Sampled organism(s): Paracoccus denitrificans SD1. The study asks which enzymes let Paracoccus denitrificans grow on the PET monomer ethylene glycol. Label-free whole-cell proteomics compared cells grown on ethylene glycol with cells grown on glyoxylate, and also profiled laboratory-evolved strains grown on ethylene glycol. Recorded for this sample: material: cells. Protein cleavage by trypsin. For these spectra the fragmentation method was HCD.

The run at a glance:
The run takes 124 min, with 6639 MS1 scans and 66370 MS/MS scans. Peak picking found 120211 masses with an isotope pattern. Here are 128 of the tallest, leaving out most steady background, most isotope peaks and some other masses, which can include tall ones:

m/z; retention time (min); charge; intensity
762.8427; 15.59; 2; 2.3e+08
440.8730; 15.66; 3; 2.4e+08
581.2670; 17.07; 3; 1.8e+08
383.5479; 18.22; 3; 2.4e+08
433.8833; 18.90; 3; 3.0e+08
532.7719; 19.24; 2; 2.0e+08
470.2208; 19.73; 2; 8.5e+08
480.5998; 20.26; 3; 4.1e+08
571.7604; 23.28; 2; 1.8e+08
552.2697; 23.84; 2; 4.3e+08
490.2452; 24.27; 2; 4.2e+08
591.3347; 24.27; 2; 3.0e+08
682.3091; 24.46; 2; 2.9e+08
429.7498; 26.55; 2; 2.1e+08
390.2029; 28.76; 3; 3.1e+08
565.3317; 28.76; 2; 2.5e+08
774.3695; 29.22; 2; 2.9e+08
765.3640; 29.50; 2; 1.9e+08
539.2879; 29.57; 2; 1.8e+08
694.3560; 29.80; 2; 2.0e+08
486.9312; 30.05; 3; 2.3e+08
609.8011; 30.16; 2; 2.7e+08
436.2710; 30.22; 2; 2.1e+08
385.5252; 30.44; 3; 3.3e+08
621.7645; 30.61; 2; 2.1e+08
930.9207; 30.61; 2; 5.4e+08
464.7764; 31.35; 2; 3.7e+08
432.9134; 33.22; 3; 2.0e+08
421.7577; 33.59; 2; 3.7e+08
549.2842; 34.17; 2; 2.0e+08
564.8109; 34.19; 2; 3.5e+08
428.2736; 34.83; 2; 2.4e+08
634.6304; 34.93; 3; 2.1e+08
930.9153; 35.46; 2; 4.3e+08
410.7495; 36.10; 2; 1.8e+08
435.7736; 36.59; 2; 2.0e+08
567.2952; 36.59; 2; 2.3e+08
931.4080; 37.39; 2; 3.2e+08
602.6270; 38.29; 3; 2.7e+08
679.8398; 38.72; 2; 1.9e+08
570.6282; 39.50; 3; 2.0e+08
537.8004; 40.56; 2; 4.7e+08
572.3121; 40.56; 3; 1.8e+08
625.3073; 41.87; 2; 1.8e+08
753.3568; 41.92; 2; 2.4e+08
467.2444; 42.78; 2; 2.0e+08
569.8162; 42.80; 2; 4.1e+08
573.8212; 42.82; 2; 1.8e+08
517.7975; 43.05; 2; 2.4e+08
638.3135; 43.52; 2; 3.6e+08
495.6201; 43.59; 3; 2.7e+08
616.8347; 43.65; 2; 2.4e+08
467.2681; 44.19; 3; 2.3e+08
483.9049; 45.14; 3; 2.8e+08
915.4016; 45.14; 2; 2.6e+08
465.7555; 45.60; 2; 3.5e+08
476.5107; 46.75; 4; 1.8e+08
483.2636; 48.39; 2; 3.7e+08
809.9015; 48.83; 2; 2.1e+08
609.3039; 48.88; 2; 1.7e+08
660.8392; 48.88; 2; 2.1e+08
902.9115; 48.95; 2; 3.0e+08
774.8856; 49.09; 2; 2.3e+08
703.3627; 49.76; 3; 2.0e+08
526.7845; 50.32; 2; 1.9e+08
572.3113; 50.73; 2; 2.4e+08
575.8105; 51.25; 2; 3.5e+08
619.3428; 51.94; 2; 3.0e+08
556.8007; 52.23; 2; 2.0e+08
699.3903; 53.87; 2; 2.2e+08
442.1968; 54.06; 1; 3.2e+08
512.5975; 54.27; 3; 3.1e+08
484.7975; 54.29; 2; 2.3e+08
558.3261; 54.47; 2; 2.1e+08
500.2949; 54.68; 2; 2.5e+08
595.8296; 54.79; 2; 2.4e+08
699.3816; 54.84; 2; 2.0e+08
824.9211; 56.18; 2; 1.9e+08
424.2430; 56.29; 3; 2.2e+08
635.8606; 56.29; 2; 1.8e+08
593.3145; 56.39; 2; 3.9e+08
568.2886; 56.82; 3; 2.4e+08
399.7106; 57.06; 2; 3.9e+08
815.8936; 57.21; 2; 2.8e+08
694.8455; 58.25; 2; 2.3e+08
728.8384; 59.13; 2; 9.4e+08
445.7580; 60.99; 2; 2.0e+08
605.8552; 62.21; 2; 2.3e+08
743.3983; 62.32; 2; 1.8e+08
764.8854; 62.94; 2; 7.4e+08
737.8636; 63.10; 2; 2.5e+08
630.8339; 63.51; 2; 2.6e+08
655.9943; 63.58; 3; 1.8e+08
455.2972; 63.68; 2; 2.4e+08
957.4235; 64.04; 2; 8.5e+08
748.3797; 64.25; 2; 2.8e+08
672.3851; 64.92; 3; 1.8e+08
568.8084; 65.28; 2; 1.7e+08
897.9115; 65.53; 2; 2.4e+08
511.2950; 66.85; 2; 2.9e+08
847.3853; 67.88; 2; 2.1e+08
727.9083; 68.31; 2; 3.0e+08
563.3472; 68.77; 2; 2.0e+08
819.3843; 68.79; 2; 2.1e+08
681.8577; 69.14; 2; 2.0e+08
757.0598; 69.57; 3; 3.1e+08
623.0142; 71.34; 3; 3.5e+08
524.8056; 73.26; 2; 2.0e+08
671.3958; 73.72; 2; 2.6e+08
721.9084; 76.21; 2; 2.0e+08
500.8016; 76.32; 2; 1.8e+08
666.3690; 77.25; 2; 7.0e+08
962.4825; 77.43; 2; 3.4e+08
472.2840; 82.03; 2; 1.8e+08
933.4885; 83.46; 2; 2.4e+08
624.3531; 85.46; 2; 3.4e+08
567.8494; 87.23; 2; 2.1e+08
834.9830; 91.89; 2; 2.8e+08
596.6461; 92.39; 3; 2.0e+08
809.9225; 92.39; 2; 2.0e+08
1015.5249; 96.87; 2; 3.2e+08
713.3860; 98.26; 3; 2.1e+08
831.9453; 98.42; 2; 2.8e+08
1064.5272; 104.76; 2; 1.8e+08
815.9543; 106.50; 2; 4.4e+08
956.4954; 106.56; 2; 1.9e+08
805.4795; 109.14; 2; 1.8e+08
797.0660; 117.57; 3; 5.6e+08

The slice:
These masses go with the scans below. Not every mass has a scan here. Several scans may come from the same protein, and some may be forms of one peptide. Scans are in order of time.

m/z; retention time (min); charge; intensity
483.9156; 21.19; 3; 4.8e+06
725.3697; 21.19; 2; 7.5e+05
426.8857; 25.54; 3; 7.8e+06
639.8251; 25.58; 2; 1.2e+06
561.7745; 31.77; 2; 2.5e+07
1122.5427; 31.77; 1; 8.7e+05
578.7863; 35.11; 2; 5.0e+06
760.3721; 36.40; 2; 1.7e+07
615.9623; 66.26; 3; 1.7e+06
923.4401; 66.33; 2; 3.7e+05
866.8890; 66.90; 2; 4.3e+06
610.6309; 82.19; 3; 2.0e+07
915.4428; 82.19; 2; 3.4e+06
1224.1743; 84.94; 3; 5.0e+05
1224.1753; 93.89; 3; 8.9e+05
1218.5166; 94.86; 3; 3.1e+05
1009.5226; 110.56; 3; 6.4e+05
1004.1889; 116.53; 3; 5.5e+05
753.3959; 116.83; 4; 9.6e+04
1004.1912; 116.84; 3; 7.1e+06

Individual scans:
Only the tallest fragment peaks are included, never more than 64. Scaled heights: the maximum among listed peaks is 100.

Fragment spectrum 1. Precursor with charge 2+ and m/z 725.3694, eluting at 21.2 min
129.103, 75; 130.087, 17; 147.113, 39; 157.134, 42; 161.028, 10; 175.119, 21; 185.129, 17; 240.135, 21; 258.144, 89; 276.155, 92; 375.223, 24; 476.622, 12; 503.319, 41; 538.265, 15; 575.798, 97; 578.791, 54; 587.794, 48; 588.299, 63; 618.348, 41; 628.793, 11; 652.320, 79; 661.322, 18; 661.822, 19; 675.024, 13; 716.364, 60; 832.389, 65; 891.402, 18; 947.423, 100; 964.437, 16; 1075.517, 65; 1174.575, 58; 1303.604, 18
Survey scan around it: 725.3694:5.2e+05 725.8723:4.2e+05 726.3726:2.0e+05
Candidate: ALDNRFDDKVEK, firm, 99%
Source protein: DNA-directed RNA polymerase subunit beta (rpoB, A1B015)
Ion assignments: 947.42 is b8, 575.80 is y9++, 276.16 is y2, 258.14 is y2-H2O, 652.32 is b11++, 129.10 is y1-H2O, 1075.52 is b9, 832.39 is b7, 588.30 is b10++ M+1, 716.36 is parent-H2O++, 1174.58 is b10, 578.79 is b10-H2O++, 587.79 is b10++, 157.13 is a2, 503.32 is y4, 618.35 is y5, 147.11 is y1, 375.22 is y3, 130.09 is y1-NH3, 185.13 is b2, 538.27 is b9++

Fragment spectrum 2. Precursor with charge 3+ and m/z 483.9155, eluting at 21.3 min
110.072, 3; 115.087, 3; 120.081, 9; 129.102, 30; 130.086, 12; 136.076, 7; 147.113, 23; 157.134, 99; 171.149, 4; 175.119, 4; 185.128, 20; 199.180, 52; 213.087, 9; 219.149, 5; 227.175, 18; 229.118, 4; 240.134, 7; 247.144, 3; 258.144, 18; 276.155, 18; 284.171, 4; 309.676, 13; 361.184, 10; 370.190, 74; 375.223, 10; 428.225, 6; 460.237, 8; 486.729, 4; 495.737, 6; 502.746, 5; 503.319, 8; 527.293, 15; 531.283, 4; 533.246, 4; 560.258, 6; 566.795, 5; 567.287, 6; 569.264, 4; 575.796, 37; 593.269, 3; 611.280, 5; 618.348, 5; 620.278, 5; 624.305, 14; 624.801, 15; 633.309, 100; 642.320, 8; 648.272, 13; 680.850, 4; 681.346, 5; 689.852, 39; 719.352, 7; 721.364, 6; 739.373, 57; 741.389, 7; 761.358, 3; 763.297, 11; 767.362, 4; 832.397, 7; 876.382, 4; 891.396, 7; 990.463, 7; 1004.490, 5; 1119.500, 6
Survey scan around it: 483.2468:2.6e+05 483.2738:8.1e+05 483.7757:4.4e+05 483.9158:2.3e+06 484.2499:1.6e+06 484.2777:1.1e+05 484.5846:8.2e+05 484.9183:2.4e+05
Same neutral mass as scan 1, in a different charge state and at about the same time. Recurring here: that scan's b2, b7, y1, y2, y3, y4, y5 and y9++.
Candidate: ALDNRFDDKVEK, firm, 99%
Source protein: DNA-directed RNA polymerase subunit beta (rpoB, A1B015)
Ion assignments: 633.31 is y10++, 157.13 is a2, 689.85 is y11++, 575.80 is y9++, 129.10 is y1-H2O, 147.11 is y1, 185.13 is b2, 276.16 is y2, 258.14 is y2-H2O, 624.80 is y10-NH3++, 624.31 is y10-H2O++, 309.68 is y5++, 130.09 is y1-NH3, 375.22 is y3, 120.08 is Imm-F, 460.24 is y11+++, 503.32 is y4, 832.40 is b7, 567.29 is y9-NH3++, 618.35 is y5, 566.80 is y9-H2O++, 681.35 is y11-H2O++ M+1, 229.12 is LD internal, 680.85 is y11-H2O++, 533.25 is DNRF internal
Likely co-fragmented peptide: ILPDVGSHK [z=2] - 227.18 is b2, 284.17 is y2, 428.23 is y4, 527.29 is y5, 642.32 is y6, 739.37 is y7

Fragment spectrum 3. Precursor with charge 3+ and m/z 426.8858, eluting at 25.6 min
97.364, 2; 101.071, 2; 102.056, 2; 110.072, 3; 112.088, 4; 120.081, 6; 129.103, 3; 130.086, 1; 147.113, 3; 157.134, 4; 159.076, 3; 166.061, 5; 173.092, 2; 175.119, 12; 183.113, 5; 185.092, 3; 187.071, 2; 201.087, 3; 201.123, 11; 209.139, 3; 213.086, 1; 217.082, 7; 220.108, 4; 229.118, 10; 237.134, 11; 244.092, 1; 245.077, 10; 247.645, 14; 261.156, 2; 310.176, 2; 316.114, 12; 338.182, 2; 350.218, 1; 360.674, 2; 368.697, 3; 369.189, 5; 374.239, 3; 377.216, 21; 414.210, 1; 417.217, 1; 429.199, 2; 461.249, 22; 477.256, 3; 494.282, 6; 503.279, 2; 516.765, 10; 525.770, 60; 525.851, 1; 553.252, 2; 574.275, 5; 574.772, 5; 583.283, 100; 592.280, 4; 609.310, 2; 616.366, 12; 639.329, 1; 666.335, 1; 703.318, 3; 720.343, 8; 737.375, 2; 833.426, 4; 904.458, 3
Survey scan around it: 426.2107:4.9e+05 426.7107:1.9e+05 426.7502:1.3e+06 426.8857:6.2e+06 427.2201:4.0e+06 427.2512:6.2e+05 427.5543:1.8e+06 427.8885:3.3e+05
Candidate: IDEALQDYRR, firm, 99%
Source protein: DNA-directed RNA polymerase subunit beta (rpoB, A1B015)
Ion assignments: 583.28 is y9++, 525.77 is y8++, 461.25 is y7++, 247.65 is y3++, 316.11 is DEA internal, 175.12 is y1, 201.12 is a2, 245.08 is DE internal, 516.77 is y8-H2O++, 229.12 is b2, 720.34 is y5-NH3, 217.08 is DE-CO internal, 494.28 is y3, 574.77 is y9-NH3++, 574.28 is y9-H2O++, 369.19 is y5++, 592.28 is y4-NH3, 833.43 is y6-NH3, 112.09 is Imm-R-NH3, 477.26 is y3-NH3, 201.09 is EA internal, 904.46 is y7-NH3, 360.67 is y5-NH3++, 429.20 is b4, 101.07 is Imm-Q, 102.06 is Imm-E, 737.38 is y5, 609.31 is y4, 173.09 is EA-CO internal, 417.22 is y6-NH3++, 244.09 is QD internal

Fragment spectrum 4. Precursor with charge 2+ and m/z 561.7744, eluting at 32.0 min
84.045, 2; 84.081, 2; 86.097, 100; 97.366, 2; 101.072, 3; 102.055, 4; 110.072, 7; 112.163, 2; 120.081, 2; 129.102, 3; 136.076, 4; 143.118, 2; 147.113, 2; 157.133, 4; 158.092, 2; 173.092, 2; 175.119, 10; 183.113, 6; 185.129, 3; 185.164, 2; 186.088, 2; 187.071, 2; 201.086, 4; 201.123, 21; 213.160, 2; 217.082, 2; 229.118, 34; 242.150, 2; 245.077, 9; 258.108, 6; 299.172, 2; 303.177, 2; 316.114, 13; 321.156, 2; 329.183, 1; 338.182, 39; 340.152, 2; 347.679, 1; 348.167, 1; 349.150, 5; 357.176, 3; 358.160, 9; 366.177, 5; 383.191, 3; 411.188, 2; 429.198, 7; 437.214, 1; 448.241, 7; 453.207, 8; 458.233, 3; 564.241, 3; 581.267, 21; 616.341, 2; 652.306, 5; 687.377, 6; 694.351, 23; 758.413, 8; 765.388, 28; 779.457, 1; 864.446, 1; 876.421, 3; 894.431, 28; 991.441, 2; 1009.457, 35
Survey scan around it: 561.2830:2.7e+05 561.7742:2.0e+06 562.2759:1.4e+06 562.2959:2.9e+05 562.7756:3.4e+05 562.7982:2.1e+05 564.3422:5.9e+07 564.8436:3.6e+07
Relative to scan 3, the neutral mass is about 156.10 Da lighter. The peaks in common include that scan's b2, b4 and y1. Moved by the same mass: scan 3's y3 to 338.18 (y2 here), y4 to 453.21 (y3 here), y5 to 581.27 (y4 here).
Candidate: IDEALQDYR, firm, 99%
Source protein: DNA-directed RNA polymerase subunit beta (rpoB, A1B015)
Ion assignments: 86.10 is Imm-L/I, 338.18 is y2, 1009.46 is y8, 229.12 is b2, 894.43 is y7, 765.39 is y6, 694.35 is y5, 201.12 is a2, 581.27 is y4, 316.11 is DEA internal, 175.12 is y1, 245.08 is DE internal, 358.16 is b3, 453.21 is y3, 429.20 is b4, 102.06 is Imm-E, 136.08 is Imm-Y, 201.09 is EA internal, 157.13 is AL-CO internal, 564.24 is y4-NH3, 876.42 is y7-H2O, 357.18 is LQD internal, 185.13 is AL internal, 101.07 is Imm-Q, 84.05 is Imm-E-H2O, 158.09 is y1-NH3, 173.09 is EA-CO internal, 991.44 is y8-H2O, 321.16 is y2-NH3, 242.15 is LQ internal, 340.15 is b3-H2O, 217.08 is DE-CO internal, 411.19 is b4-H2O, 347.68 is y5++

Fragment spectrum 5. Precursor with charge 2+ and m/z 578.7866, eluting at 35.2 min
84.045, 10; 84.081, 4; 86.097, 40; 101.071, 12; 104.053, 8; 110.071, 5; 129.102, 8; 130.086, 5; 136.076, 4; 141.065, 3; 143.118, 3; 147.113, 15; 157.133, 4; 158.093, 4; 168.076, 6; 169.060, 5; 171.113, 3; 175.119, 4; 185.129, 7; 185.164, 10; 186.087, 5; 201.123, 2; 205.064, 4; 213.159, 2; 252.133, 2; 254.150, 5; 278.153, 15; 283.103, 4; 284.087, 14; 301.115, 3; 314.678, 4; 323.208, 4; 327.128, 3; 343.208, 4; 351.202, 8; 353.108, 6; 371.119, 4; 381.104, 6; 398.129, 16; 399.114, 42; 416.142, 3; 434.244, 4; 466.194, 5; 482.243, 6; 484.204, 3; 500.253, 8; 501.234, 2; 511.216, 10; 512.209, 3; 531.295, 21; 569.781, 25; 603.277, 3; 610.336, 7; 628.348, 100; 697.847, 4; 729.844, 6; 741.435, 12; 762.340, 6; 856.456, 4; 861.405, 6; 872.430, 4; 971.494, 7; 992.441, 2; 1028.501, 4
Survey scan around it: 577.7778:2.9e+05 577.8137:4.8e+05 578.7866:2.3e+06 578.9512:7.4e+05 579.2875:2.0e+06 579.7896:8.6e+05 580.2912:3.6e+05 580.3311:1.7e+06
Candidate: QGDDLPPGVMK, firm, 99%
Source protein: DNA-directed RNA polymerase subunit beta (rpoB, A1B015)
Ion assignments: 628.35 is y6, 399.11 is b4-NH3, 86.10 is Imm-L/I, 569.78 is parent-H2O++, 531.30 is y5, 398.13 is b4-H2O, 147.11 is y1, 278.15 is y2, 284.09 is b3-NH3, 101.07 is a1, 741.44 is y7, 84.05 is Imm-Q-NH3, 511.22 is b5-H2O, 129.10 is y1-H2O, 351.20 is PPGV internal, 104.05 is Imm-M, 971.49 is y9, 762.34 is b8-H2O, 482.24 is PPGVM internal, 168.08 is b2-H2O, 861.41 is b9-H2O, 186.09 is b2, 254.15 is PGV internal, 130.09 is y1-NH3, 169.06 is b2-NH3, 84.08 is Imm-K-NH3, 283.10 is b3-H2O, 434.24 is y4, 314.68 is y6++, 158.09 is a2, 1028.50 is y10, 856.46 is y8, 416.14 is b4, 301.12 is b3, 252.13 is PPG internal, 992.44 is b10-H2O

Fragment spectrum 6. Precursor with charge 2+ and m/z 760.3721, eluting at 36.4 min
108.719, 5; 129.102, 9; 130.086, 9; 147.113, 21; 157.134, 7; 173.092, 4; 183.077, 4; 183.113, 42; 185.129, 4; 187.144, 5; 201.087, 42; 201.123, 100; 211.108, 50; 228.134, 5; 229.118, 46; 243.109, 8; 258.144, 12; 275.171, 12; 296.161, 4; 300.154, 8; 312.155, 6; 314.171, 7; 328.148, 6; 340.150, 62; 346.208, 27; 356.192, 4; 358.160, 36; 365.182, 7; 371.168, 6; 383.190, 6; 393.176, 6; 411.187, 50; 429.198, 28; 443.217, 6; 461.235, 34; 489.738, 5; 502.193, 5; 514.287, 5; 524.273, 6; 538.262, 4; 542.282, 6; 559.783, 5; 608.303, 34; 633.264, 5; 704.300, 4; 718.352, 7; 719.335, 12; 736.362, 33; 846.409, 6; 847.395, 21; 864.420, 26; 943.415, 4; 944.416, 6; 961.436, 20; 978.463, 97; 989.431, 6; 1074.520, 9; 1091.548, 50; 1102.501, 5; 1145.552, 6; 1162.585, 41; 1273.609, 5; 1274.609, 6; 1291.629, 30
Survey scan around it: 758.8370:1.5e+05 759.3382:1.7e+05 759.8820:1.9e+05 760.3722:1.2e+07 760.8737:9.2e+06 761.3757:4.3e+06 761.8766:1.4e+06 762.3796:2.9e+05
Candidate: EVEALNQQFDAQK, firm, 99%
Source protein: DNA-directed RNA polymerase subunit beta (rpoB, A1B015)
Ion assignments: 201.12 is a2, 978.46 is y8, 340.15 is b3-H2O, 1091.55 is y9, 211.11 is b2-H2O, 411.19 is b4-H2O, 229.12 is b2, 201.09 is EA internal, 1162.59 is y10, 358.16 is b3, 608.30 is y5, 461.24 is y4, 736.36 is y6, 1291.63 is y11, 429.20 is b4, 346.21 is y3, 864.42 is y7, 147.11 is y1, 847.40 is y7-NH3, 961.44 is y8-NH3, 719.34 is y6-NH3, 275.17 is y2, 258.14 is y2-NH3, 1074.52 is y9-NH3, 129.10 is y1-H2O, 130.09 is y1-NH3, 243.11 is NQ internal, 300.15 is VEA internal, 718.35 is y6-H2O, 314.17 is EAL internal, 157.13 is AL-CO internal, 1274.61 is y11-NH3, 524.27 is b5-H2O, 542.28 is b5, 371.17 is NQQ internal, 846.41 is y7-H2O, 1145.55 is y10-NH3, 228.13 is LN internal, 1273.61 is y11-H2O, 514.29 is a5, 489.74 is y8++, 173.09 is EA-CO internal, 183.08 is EA-H2O internal, 296.16 is EAL-H2O internal, 185.13 is AL internal, 356.19 is LNQ internal

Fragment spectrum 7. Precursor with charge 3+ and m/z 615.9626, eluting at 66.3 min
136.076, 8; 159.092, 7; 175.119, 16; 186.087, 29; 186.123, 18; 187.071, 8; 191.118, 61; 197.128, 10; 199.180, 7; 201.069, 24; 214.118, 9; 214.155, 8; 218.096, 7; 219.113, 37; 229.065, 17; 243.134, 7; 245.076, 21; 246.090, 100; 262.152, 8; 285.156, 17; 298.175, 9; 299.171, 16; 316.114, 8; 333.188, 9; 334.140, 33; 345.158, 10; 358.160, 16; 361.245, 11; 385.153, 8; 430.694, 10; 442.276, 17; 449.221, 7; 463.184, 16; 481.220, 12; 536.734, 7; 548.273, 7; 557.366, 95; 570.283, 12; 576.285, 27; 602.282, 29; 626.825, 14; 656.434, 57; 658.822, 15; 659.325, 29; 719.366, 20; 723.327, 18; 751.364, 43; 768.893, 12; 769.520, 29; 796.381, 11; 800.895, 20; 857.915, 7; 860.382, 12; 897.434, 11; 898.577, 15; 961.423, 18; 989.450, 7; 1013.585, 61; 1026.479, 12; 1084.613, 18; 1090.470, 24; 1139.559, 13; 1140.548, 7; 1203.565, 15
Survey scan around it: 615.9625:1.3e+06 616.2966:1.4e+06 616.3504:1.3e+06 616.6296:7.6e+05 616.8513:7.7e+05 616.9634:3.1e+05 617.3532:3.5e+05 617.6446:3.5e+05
Candidate: MNVGQILETHM(+15.99)GWASR, firm, 99%
Source protein: DNA-directed RNA polymerase subunit beta (rpoB, A1B015)
Ion assignments: 246.09 is b2, 751.36 is y13++, 602.28 is y10++, 659.33 is y6-CH4SO, 576.29 is y5, 1090.47 is y9, 719.37 is y13-CH4SO++, 800.90 is y14++, 961.42 is y8, 723.33 is y6, 229.07 is b2-NH3, 285.16 is VGQ internal, 299.17 is GQI internal, 175.12 is y1, 658.82 is y11++, 1203.57 is y10, 626.83 is y11-CH4SO++, 1139.56 is y10-CH4SO, 860.38 is y7, 1026.48 is y9-CH4SO, 570.28 is y10-CH4SO++, 481.22 is y8++, 897.43 is y8-CH4SO, 796.38 is y7-CH4SO, 430.69 is y7++, 345.16 is b3, 333.19 is y3, 262.15 is y2, 385.15 is b4-NH3, 218.10 is a2, 159.09 is Imm-W, 857.92 is y15++, 449.22 is y8-CH4SO++, 536.73 is y9-H2O++
Likely co-fragmented peptide: FADEIVPVTIK [z=2] - 219.11 is b2, 334.14 is b3, 361.25 is y3, 463.18 is b4, 557.37 is y5, 656.43 is y6, 769.52 is y7, 1013.59 is y9

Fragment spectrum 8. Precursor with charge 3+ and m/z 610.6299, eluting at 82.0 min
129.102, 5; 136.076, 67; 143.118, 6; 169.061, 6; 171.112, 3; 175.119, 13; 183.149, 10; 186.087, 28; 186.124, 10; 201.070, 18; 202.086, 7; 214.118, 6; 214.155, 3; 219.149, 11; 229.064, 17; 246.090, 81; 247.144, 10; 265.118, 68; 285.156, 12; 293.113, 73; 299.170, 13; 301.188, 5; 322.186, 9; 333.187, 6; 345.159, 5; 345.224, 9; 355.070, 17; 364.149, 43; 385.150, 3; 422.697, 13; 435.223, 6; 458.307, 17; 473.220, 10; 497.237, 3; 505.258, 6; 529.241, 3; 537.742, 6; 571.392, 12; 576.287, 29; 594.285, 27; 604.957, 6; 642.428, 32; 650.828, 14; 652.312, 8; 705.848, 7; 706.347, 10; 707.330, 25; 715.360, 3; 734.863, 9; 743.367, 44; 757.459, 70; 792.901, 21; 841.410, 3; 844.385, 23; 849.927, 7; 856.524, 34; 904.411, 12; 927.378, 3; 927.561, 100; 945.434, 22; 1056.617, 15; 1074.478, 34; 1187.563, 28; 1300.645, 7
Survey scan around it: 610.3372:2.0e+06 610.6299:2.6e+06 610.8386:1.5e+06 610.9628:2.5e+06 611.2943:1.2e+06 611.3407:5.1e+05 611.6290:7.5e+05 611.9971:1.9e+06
Against scan 7, this peptide measures about 16.00 Da lighter. Recurring here: that scan's b2, b3, y1, y3 and y5. Shifted by that mass, divided by the ion's charge: that scan's y6 to 707.33, y7 to 844.39, y7++ to 422.70, y8 to 945.43, y8++ to 473.22.
Candidate: MNVGQILETHMGWASR, firm, 99%
Source protein: DNA-directed RNA polymerase subunit beta (rpoB, A1B015)
Ion assignments: 246.09 is b2, 743.37 is y13++, 1074.48 is y9, 576.29 is y5, 1187.56 is y10, 594.29 is y10++, 707.33 is y6, 844.39 is y7, 945.43 is y8, 792.90 is y14++, 229.06 is b2-NH3, 650.83 is y11++, 175.12 is y1, 299.17 is GQI internal, 422.70 is y7++, 285.16 is VGQ internal, 473.22 is y8++, 706.35 is y12-NH3++, 705.85 is y12-H2O++, 1300.65 is y11, 849.93 is y15++, 537.74 is y9++, 333.19 is y3, 604.96 is parent-NH3+++, 345.16 is b3, 385.15 is b4-NH3, 841.41 is y15-NH3++

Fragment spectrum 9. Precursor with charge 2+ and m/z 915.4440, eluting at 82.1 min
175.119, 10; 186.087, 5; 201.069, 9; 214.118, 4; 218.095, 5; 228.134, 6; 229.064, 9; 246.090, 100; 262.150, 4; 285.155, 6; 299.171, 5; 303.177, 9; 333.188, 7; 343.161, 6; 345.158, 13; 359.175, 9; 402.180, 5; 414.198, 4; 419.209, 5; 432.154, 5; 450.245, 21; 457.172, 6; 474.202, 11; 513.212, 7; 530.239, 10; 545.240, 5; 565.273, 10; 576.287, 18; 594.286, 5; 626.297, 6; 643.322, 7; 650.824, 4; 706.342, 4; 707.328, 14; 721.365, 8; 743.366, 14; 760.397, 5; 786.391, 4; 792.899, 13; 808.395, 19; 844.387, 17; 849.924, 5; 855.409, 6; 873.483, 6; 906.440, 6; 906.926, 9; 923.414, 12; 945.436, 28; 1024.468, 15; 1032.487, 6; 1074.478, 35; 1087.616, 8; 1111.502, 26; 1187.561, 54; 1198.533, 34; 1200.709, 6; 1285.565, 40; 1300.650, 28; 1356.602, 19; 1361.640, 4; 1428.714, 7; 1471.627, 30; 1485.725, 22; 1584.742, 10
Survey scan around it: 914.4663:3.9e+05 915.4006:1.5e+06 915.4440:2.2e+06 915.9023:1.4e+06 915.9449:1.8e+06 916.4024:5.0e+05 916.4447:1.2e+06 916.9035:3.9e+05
The same neutral mass as scan 8, in a different charge state and at about the same time. Recurring here: scan 8's y9, y10, y10++, y11, y11++, y13++, y14++ and y15++.
Candidate: MNVGQILETHMGWASR, firm, 99%
Source protein: DNA-directed RNA polymerase subunit beta (rpoB, A1B015)
Ion assignments: 246.09 is b2, 1187.56 is y10, 1074.48 is y9, 1300.65 is y11, 945.44 is y8, 1485.73 is y13, 576.29 is y5, 844.39 is y7, 743.37 is y13++, 707.33 is y6, 345.16 is b3, 792.90 is y14++, 530.24 is b5, 175.12 is y1, 229.06 is b2-NH3, 906.93 is parent-NH3++, 1428.71 is y12, 513.21 is b5-NH3, 333.19 is y3, 643.32 is b6, 906.44 is parent-H2O++, 285.16 is VGQ internal, 626.30 is b6-NH3, 299.17 is GQI internal, 594.29 is y10++, 402.18 is b4, 218.10 is a2, 186.09 is GQ internal, 849.92 is y15++, 706.34 is y12-NH3++, 650.82 is y11++, 214.12 is NV internal, 262.15 is y2
Likely co-fragmented peptide: MNIDASSSTDSGVDFGAR [z=2] - 303.18 is y3, 359.18 is b3, 450.25 is y4, 474.20 is b4, 545.24 is b5, 565.27 is y5, 721.37 is y7, 808.40 is y8, 923.41 is y9, 1024.47 is y10, 1111.50 is y11, 1198.53 is y12, 1285.57 is y13, 1356.60 is y14, 1471.63 is y15

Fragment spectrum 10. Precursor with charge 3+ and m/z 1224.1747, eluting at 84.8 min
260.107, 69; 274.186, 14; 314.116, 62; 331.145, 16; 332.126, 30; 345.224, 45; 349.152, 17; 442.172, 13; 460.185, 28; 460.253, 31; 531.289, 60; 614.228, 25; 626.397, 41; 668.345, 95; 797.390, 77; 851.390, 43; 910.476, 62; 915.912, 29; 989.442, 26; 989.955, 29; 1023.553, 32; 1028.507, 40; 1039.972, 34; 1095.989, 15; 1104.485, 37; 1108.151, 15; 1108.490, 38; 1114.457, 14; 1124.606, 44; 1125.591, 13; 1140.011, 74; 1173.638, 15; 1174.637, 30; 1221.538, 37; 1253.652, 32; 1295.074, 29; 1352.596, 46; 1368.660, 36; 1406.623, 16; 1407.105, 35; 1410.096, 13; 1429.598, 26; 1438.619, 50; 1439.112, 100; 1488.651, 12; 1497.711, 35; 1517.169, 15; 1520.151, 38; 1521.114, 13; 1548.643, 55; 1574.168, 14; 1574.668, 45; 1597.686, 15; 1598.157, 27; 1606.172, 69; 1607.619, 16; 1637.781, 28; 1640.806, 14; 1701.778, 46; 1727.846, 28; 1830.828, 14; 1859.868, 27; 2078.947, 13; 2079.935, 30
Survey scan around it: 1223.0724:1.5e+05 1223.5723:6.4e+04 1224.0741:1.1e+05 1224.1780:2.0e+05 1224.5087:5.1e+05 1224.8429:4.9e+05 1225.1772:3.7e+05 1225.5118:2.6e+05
Candidate: EAMQN(+0.98)GYGDDFYAETFEGM(+15.99)EDETLLEHADAVR, good, 90%
Source protein: DNA-directed RNA polymerase subunit beta (rpoB, A1B015)
Ion assignments: 1439.11 is y25++ M+1, 668.35 is y6, 797.39 is y7, 1140.01 is y20++, 1606.17 is y28++, 260.11 is MQ internal, 314.12 is b3-H2O, 910.48 is y8, 531.29 is y5, 1548.64 is y27++, 1438.62 is y25++, 1352.60 is y23++, 1701.78 is y15, 345.22 is y3, 1574.67 is y28-CH4SO++ M+1, 1124.61 is y10, 851.39 is y15++, 1520.15 is y26++, 1104.49 is y19++, 1221.54 is y21++, 1368.66 is y12, 1497.71 is y13, 1039.97 is y18++, 1023.55 is y9, 1253.65 is y11, 460.25 is y4, 332.13 is b3, 2079.94 is y18 M+1, 1295.07 is y22++, 915.91 is y16++, 1637.78 is y15-CH4SO, 460.19 is b4, 1429.60 is y25-H2O++, 989.44 is y17++, 614.23 is b6-H2O, 1406.62 is y25-CH4SO++, 331.15 is AMQ internal, 1095.99 is y19-NH3++, 1597.69 is y28-NH3++, 274.19 is y2, 1830.83 is y16, 1574.17 is y28-CH4SO++, 442.17 is b4-H2O, 2078.95 is y18, 1410.10 is y24++

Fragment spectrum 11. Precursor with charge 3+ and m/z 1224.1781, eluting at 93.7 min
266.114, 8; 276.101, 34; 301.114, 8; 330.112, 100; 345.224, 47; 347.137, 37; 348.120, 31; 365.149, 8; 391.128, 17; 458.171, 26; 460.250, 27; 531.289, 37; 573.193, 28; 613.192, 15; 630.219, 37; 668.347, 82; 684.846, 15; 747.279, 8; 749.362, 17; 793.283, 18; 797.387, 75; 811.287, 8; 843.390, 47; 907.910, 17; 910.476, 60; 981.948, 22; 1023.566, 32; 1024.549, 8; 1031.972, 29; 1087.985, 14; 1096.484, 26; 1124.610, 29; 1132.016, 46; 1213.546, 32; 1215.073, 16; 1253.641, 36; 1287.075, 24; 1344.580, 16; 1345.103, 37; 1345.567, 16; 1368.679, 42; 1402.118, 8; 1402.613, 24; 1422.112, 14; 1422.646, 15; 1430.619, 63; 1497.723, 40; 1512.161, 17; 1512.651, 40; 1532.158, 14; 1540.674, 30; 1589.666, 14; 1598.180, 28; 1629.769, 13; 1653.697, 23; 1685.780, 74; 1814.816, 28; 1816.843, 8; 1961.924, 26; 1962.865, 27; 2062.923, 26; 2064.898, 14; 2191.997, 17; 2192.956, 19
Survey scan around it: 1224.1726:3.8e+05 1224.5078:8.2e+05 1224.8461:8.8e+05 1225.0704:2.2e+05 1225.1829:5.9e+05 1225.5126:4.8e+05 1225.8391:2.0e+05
Same precursor as scan 10, but 9 min later. A modification may sit on another residue here, which would move the fragments between the two sites. Recurring here: that scan's y6, y7, y8, y9, y10, y11, y12 and y13.
Candidate: EAM(+15.99)QN(+0.98)GYGDDFYAETFEGMEDETLLEHADAVR, good, 95%
Source protein: DNA-directed RNA polymerase subunit beta (rpoB, A1B015)
Ion assignments: 330.11 is b3-H2O, 668.35 is y6, 797.39 is y7, 1685.78 is y15, 1430.62 is y25++, 910.48 is y8, 345.22 is y3, 843.39 is y15++, 1132.02 is y20++, 1368.68 is y12, 1512.65 is y26++ M+1, 1497.72 is y13, 630.22 is b6-H2O, 531.29 is y5, 347.14 is AM(+15.99)Q internal, 1253.64 is y11, 276.10 is M(+15.99)Q internal, 1023.57 is y9, 1213.55 is y21++, 348.12 is b3, 1540.67 is y27++, 1124.61 is y10, 1031.97 is y18++, 573.19 is b5-H2O, 1598.18 is y28++, 1814.82 is y16, 460.25 is y4, 458.17 is b4-H2O, 1096.48 is y19++, 2062.92 is y18, 1961.92 is y17, 1287.08 is y22++, 1402.61 is y24++ M+1, 1653.70 is y29-NH3++, 793.28 is b7-H2O, 391.13 is M(+15.99)QN(+0.98) internal, 2192.00 is y19, 749.36 is y13++, 907.91 is y16++, 1512.16 is y26++, 1344.58 is y23++, 684.85 is y12++, 1532.16 is y27-NH3++, 1087.99 is y19-NH3++, 1422.11 is y25-NH3++, 1589.67 is y28-NH3++, 1402.12 is y24++, 811.29 is b7, 301.11 is QN(+0.98)G internal

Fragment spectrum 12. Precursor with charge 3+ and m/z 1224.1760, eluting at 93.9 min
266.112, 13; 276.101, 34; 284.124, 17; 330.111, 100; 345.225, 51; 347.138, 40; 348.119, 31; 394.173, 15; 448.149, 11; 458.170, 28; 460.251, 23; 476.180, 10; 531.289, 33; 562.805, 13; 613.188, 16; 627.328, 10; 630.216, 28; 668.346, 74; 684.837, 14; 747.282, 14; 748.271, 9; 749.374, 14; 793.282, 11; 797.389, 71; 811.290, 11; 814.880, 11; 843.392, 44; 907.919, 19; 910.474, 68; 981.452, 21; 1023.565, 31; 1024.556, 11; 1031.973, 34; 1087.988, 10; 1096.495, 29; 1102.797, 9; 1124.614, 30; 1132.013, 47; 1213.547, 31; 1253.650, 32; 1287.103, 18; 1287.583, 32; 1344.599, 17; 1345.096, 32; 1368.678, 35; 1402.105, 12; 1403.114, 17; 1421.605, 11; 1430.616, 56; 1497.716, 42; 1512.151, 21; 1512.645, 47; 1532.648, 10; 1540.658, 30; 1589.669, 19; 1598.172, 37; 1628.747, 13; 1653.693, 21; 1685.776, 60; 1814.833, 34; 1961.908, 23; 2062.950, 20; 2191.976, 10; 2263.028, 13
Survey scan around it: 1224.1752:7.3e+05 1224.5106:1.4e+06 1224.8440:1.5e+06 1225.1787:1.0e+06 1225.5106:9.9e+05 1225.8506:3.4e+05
The same precursor as scan 10, but 9 min later. A modification may sit on another residue here, which would move the fragments between the two sites. Shared peaks include scan 10's y6, y7, y8, y9, y10, y11, y12 and y13.
Candidate: EAM(+15.99)QN(+0.98)GYGDDFYAETFEGMEDETLLEHADAVR, firm, 99%
Source protein: DNA-directed RNA polymerase subunit beta (rpoB, A1B015)
Ion assignments: 330.11 is b3-H2O, 668.35 is y6, 797.39 is y7, 910.47 is y8, 1685.78 is y15, 1430.62 is y25++, 345.23 is y3, 1512.65 is y26++ M+1, 1132.01 is y20++, 843.39 is y15++, 1497.72 is y13, 347.14 is AM(+15.99)Q internal, 1598.17 is y28++, 1368.68 is y12, 1031.97 is y18++, 1814.83 is y16, 276.10 is M(+15.99)Q internal, 531.29 is y5, 1345.10 is y23++ M+1, 1253.65 is y11, 1023.57 is y9, 348.12 is b3, 1213.55 is y21++, 1540.66 is y27++, 1124.61 is y10, 1096.50 is y19++, 630.22 is b6-H2O, 458.17 is b4-H2O, 1961.91 is y17, 460.25 is y4, 981.45 is y17++, 1653.69 is y29-NH3++, 1512.15 is y26++, 2062.95 is y18, 907.92 is y16++, 1589.67 is y28-NH3++, 1344.60 is y23++, 284.12 is b3-CH4SO, 749.37 is y13++, 684.84 is y12++, 1628.75 is y14, 2263.03 is y20, 562.81 is y10++, 1402.11 is y24++, 793.28 is b7-H2O, 1421.61 is y25-H2O++, 448.15 is M(+15.99)QN(+0.98)G internal, 814.88 is y14++, 811.29 is b7, 476.18 is b4, 627.33 is y11++, 2191.98 is y19, 1087.99 is y19-NH3++

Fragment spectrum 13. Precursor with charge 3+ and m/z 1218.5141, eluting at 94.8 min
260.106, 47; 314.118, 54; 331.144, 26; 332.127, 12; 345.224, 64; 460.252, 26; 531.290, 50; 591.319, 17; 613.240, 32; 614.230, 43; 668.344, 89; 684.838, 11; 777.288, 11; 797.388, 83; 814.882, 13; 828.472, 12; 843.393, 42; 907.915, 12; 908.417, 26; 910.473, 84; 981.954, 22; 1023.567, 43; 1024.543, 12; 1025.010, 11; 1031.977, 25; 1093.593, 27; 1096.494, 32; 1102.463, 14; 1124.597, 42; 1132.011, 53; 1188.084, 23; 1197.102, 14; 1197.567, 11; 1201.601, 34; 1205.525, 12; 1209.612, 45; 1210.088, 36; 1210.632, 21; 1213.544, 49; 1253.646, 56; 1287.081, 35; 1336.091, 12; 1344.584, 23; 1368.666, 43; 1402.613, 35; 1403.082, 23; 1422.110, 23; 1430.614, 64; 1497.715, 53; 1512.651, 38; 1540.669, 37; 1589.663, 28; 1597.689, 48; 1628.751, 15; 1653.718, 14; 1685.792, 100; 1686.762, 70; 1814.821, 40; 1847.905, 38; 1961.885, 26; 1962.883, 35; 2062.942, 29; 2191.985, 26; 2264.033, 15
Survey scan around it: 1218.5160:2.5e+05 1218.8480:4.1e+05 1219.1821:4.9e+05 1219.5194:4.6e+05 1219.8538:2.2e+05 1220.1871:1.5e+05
Against scan 10, the neutral mass is about 16.98 Da lighter. Shared peaks include scan 10's y6, y7, y8, y9, y10, y11, y12 and y13. Moved by the same mass, divided by the ion's charge: that scan's y28++ to 1597.69.
Candidate: EAMQNGYGDDFYAETFEGMEDETLLEHADAVR, firm, 99%
Source protein: DNA-directed RNA polymerase subunit beta (rpoB, A1B015)
Ion assignments: 1685.79 is y15, 668.34 is y6, 910.47 is y8, 797.39 is y7, 345.22 is y3, 1430.61 is y25++, 1253.65 is y11, 314.12 is b3-H2O, 1132.01 is y20++, 1497.72 is y13, 531.29 is y5, 1213.54 is y21++, 1597.69 is y28++, 260.11 is MQ internal, 614.23 is b6-NH3, 1368.67 is y12, 1023.57 is y9, 1124.60 is y10, 843.39 is y15++, 1814.82 is y16, 1540.67 is y27++, 1287.08 is y22++, 1962.88 is y17 M+1, 613.24 is b6-H2O, 1096.49 is y19++, 2062.94 is y18, 460.25 is y4, 908.42 is y16++ M+1, 1961.89 is y17, 2191.99 is y19, 331.14 is AMQ internal, 1031.98 is y18++, 1344.58 is y23++, 1422.11 is y25-NH3++, 1628.75 is y14, 814.88 is y14++, 332.13 is b3, 907.92 is y16++, 1336.09 is y23-NH3++, 777.29 is b7-NH3, 684.84 is y12++

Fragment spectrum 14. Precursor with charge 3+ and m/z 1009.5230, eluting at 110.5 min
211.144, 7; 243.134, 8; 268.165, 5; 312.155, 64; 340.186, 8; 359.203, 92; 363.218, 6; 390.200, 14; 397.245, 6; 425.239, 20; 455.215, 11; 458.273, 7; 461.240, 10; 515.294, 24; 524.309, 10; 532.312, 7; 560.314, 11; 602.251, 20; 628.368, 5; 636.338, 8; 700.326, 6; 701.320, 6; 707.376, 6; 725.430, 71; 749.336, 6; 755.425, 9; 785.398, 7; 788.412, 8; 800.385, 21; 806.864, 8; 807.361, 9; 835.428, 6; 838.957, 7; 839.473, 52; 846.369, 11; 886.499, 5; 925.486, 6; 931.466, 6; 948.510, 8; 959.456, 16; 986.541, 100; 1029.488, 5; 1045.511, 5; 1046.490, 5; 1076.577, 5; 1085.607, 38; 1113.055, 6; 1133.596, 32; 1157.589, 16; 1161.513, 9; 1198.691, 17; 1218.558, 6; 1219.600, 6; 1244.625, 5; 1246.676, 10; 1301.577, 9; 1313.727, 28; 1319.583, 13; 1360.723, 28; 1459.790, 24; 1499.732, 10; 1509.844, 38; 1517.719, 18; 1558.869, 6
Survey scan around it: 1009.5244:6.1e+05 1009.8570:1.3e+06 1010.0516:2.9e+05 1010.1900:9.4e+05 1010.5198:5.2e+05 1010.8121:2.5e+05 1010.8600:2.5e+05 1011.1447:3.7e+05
Candidate: VVPIEDM(+15.99)PFLSDGTPVDLVFNPLGVPSR, firm, 98%
Source protein: DNA-directed RNA polymerase subunit beta (rpoB, A1B015)
Ion assignments: 986.54 is y9, 359.20 is y3, 725.43 is y7, 312.16 is PVD internal, 839.47 is y8, 1509.84 is y14, 1085.61 is y10, 1313.73 is y12, 515.29 is y5, 800.39 is b7, 602.25 is PIEDM(+15.99) internal, 425.24 is PVDL internal, 1517.72 is b14, 1198.69 is y11, 1157.59 is b10, 455.22 is PIED internal, 524.31 is PVDLV internal, 755.43 is y14++, 340.19 is PIE internal, 458.27 is y4, 211.14 is PI internal, 363.22 is y7++, 268.17 is PLG internal, 1244.63 is b11
Likely co-fragmented peptide: LEFAVVNLGQLQAFVDAGK [z=2] - 243.13 is b2, 390.20 is b3, 461.24 is b4, 636.34 is y6, 707.38 is y7, 835.43 is y8, 886.50 is b8, 948.51 is y9, 1076.58 is y10, 1133.60 is y11, 1246.68 is y12, 1360.72 is y13, 1459.79 is y14

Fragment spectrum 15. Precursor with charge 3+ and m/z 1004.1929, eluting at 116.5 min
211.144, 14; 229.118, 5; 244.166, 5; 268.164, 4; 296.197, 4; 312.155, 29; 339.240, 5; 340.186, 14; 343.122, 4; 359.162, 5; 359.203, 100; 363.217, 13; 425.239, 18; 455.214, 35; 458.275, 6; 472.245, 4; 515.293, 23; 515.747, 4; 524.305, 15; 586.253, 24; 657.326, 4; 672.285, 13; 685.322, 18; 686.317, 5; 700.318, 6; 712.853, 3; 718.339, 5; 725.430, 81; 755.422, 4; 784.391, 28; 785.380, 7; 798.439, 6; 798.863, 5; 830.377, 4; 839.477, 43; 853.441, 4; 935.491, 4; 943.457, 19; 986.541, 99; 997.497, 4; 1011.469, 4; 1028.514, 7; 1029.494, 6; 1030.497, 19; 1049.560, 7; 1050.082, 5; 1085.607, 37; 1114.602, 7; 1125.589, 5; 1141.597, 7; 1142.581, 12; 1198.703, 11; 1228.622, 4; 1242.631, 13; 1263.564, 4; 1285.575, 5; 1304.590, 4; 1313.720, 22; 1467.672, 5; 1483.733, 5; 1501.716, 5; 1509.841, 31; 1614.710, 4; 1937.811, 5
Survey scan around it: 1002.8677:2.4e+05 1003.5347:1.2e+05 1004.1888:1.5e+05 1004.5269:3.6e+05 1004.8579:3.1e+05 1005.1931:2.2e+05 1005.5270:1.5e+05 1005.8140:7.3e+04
Relative to scan 14, the neutral mass is about 15.99 Da lighter. The peaks in common include that scan's y7++, y8, y9, y10, y11, y12, y14 and y14++. Moved by the same mass: that scan's b7 to 784.39, b10 to 1141.60, b11 to 1228.62, b14 to 1501.72.
Candidate: VVPIEDMPFLSDGTPVDLVFNPLGVPSR, firm, 98%
Source protein: DNA-directed RNA polymerase subunit beta (rpoB, A1B015)
Ion assignments: 359.20 is y3, 986.54 is y9, 725.43 is y7, 839.48 is y8, 1085.61 is y10, 455.21 is PIED internal, 1509.84 is y14, 312.16 is PVD internal, 784.39 is b7, 586.25 is PIEDM internal, 515.29 is y5, 1313.72 is y12, 425.24 is PVDL internal, 524.31 is PVDLV internal, 211.14 is PI internal, 340.19 is PIE internal, 363.22 is y7++, 1198.70 is y11, 1141.60 is b10, 1028.51 is b9, 458.28 is y4, 229.12 is DL internal, 1501.72 is b14, 1483.73 is b14-H2O, 935.49 is y18++, 1228.62 is b11, 755.42 is y14++, 296.20 is b3, 268.16 is PLG internal

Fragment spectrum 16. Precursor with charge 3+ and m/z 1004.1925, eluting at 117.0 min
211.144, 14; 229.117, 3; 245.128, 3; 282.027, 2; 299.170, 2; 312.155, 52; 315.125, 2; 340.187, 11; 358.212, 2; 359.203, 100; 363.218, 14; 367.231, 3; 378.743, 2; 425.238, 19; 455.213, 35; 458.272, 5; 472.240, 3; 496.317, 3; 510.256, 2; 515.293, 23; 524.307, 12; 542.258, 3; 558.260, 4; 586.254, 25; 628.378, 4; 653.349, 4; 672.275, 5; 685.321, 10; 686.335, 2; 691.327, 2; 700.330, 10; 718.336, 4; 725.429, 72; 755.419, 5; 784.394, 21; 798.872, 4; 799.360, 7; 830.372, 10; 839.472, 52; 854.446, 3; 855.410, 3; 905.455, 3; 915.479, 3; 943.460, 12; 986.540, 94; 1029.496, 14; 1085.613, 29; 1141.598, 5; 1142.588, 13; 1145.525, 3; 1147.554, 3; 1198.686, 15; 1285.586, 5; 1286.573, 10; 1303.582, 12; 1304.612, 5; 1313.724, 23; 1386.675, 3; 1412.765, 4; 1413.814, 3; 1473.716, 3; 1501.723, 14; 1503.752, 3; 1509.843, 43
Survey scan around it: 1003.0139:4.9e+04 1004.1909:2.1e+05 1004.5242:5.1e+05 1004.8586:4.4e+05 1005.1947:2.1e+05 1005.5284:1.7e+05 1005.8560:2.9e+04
Same precursor as scan 15. The peaks in common include that scan's y7++, y8, y9, y10, y11, y12, y14 and y14++.
Candidate: VVPIEDMPFLSDGTPVDLVFNPLGVPSR, firm, 98%
Source protein: DNA-directed RNA polymerase subunit beta (rpoB, A1B015)
Ion assignments: 359.20 is y3, 986.54 is y9, 725.43 is y7, 839.47 is y8, 312.16 is PVD internal, 1509.84 is y14, 455.21 is PIED internal, 1085.61 is y10, 586.25 is PIEDM internal, 515.29 is y5, 1313.72 is y12, 784.39 is b7, 425.24 is PVDL internal, 1198.69 is y11, 1501.72 is b14, 211.14 is PI internal, 363.22 is y7++, 524.31 is PVDLV internal, 340.19 is PIE internal, 458.27 is y4, 755.42 is y14++, 1141.60 is b10, 653.35 is b6, 628.38 is y6, 245.13 is y2-NH3, 367.23 is PLGV internal, 229.12 is DL internal, 358.21 is PFL internal

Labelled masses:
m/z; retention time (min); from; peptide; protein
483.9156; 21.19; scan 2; ALDNRFDDKVEK; rpoB
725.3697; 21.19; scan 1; ALDNRFDDKVEK; rpoB
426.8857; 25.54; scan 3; IDEALQDYRR; rpoB
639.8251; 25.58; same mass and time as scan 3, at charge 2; IDEALQDYRR; rpoB
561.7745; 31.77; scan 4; IDEALQDYR; rpoB
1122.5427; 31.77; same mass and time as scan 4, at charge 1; IDEALQDYR; rpoB
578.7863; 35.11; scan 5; QGDDLPPGVMK; rpoB
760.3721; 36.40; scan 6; EVEALNQQFDAQK; rpoB
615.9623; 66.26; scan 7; MNVGQILETHM(+15.99)GWASR; rpoB
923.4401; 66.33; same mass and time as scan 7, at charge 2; MNVGQILETHM(+15.99)GWASR; rpoB
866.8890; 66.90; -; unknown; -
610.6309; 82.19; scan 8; MNVGQILETHMGWASR; rpoB
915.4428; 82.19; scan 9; MNVGQILETHMGWASR; rpoB
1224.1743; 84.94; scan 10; EAMQN(+0.98)GYGDDFYAETFEGM(+15.99)EDETLLEHADAVR; rpoB
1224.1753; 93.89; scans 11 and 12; EAM(+15.99)QN(+0.98)GYGDDFYAETFEGMEDETLLEHADAVR; rpoB
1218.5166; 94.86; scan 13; EAMQNGYGDDFYAETFEGMEDETLLEHADAVR; rpoB
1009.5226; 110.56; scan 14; VVPIEDM(+15.99)PFLSDGTPVDLVFNPLGVPSR; rpoB
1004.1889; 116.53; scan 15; VVPIEDMPFLSDGTPVDLVFNPLGVPSR; rpoB
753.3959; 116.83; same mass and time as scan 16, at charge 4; VVPIEDMPFLSDGTPVDLVFNPLGVPSR; rpoB
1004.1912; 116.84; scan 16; VVPIEDMPFLSDGTPVDLVFNPLGVPSR; rpoB

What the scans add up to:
- Scans 1, 2, 3, 4, 5, 6, 7, 8, 9, 10, 11, 12, 13, 14, 15 and 16: 8 peptides of DNA-directed RNA polymerase subunit beta (rpoB, A1B015). These scans cover residues 1046-1058, 1060-1071, 1074-1084, 1115-1158, 1164-1173 and 1182-1213 of its 1382 residues.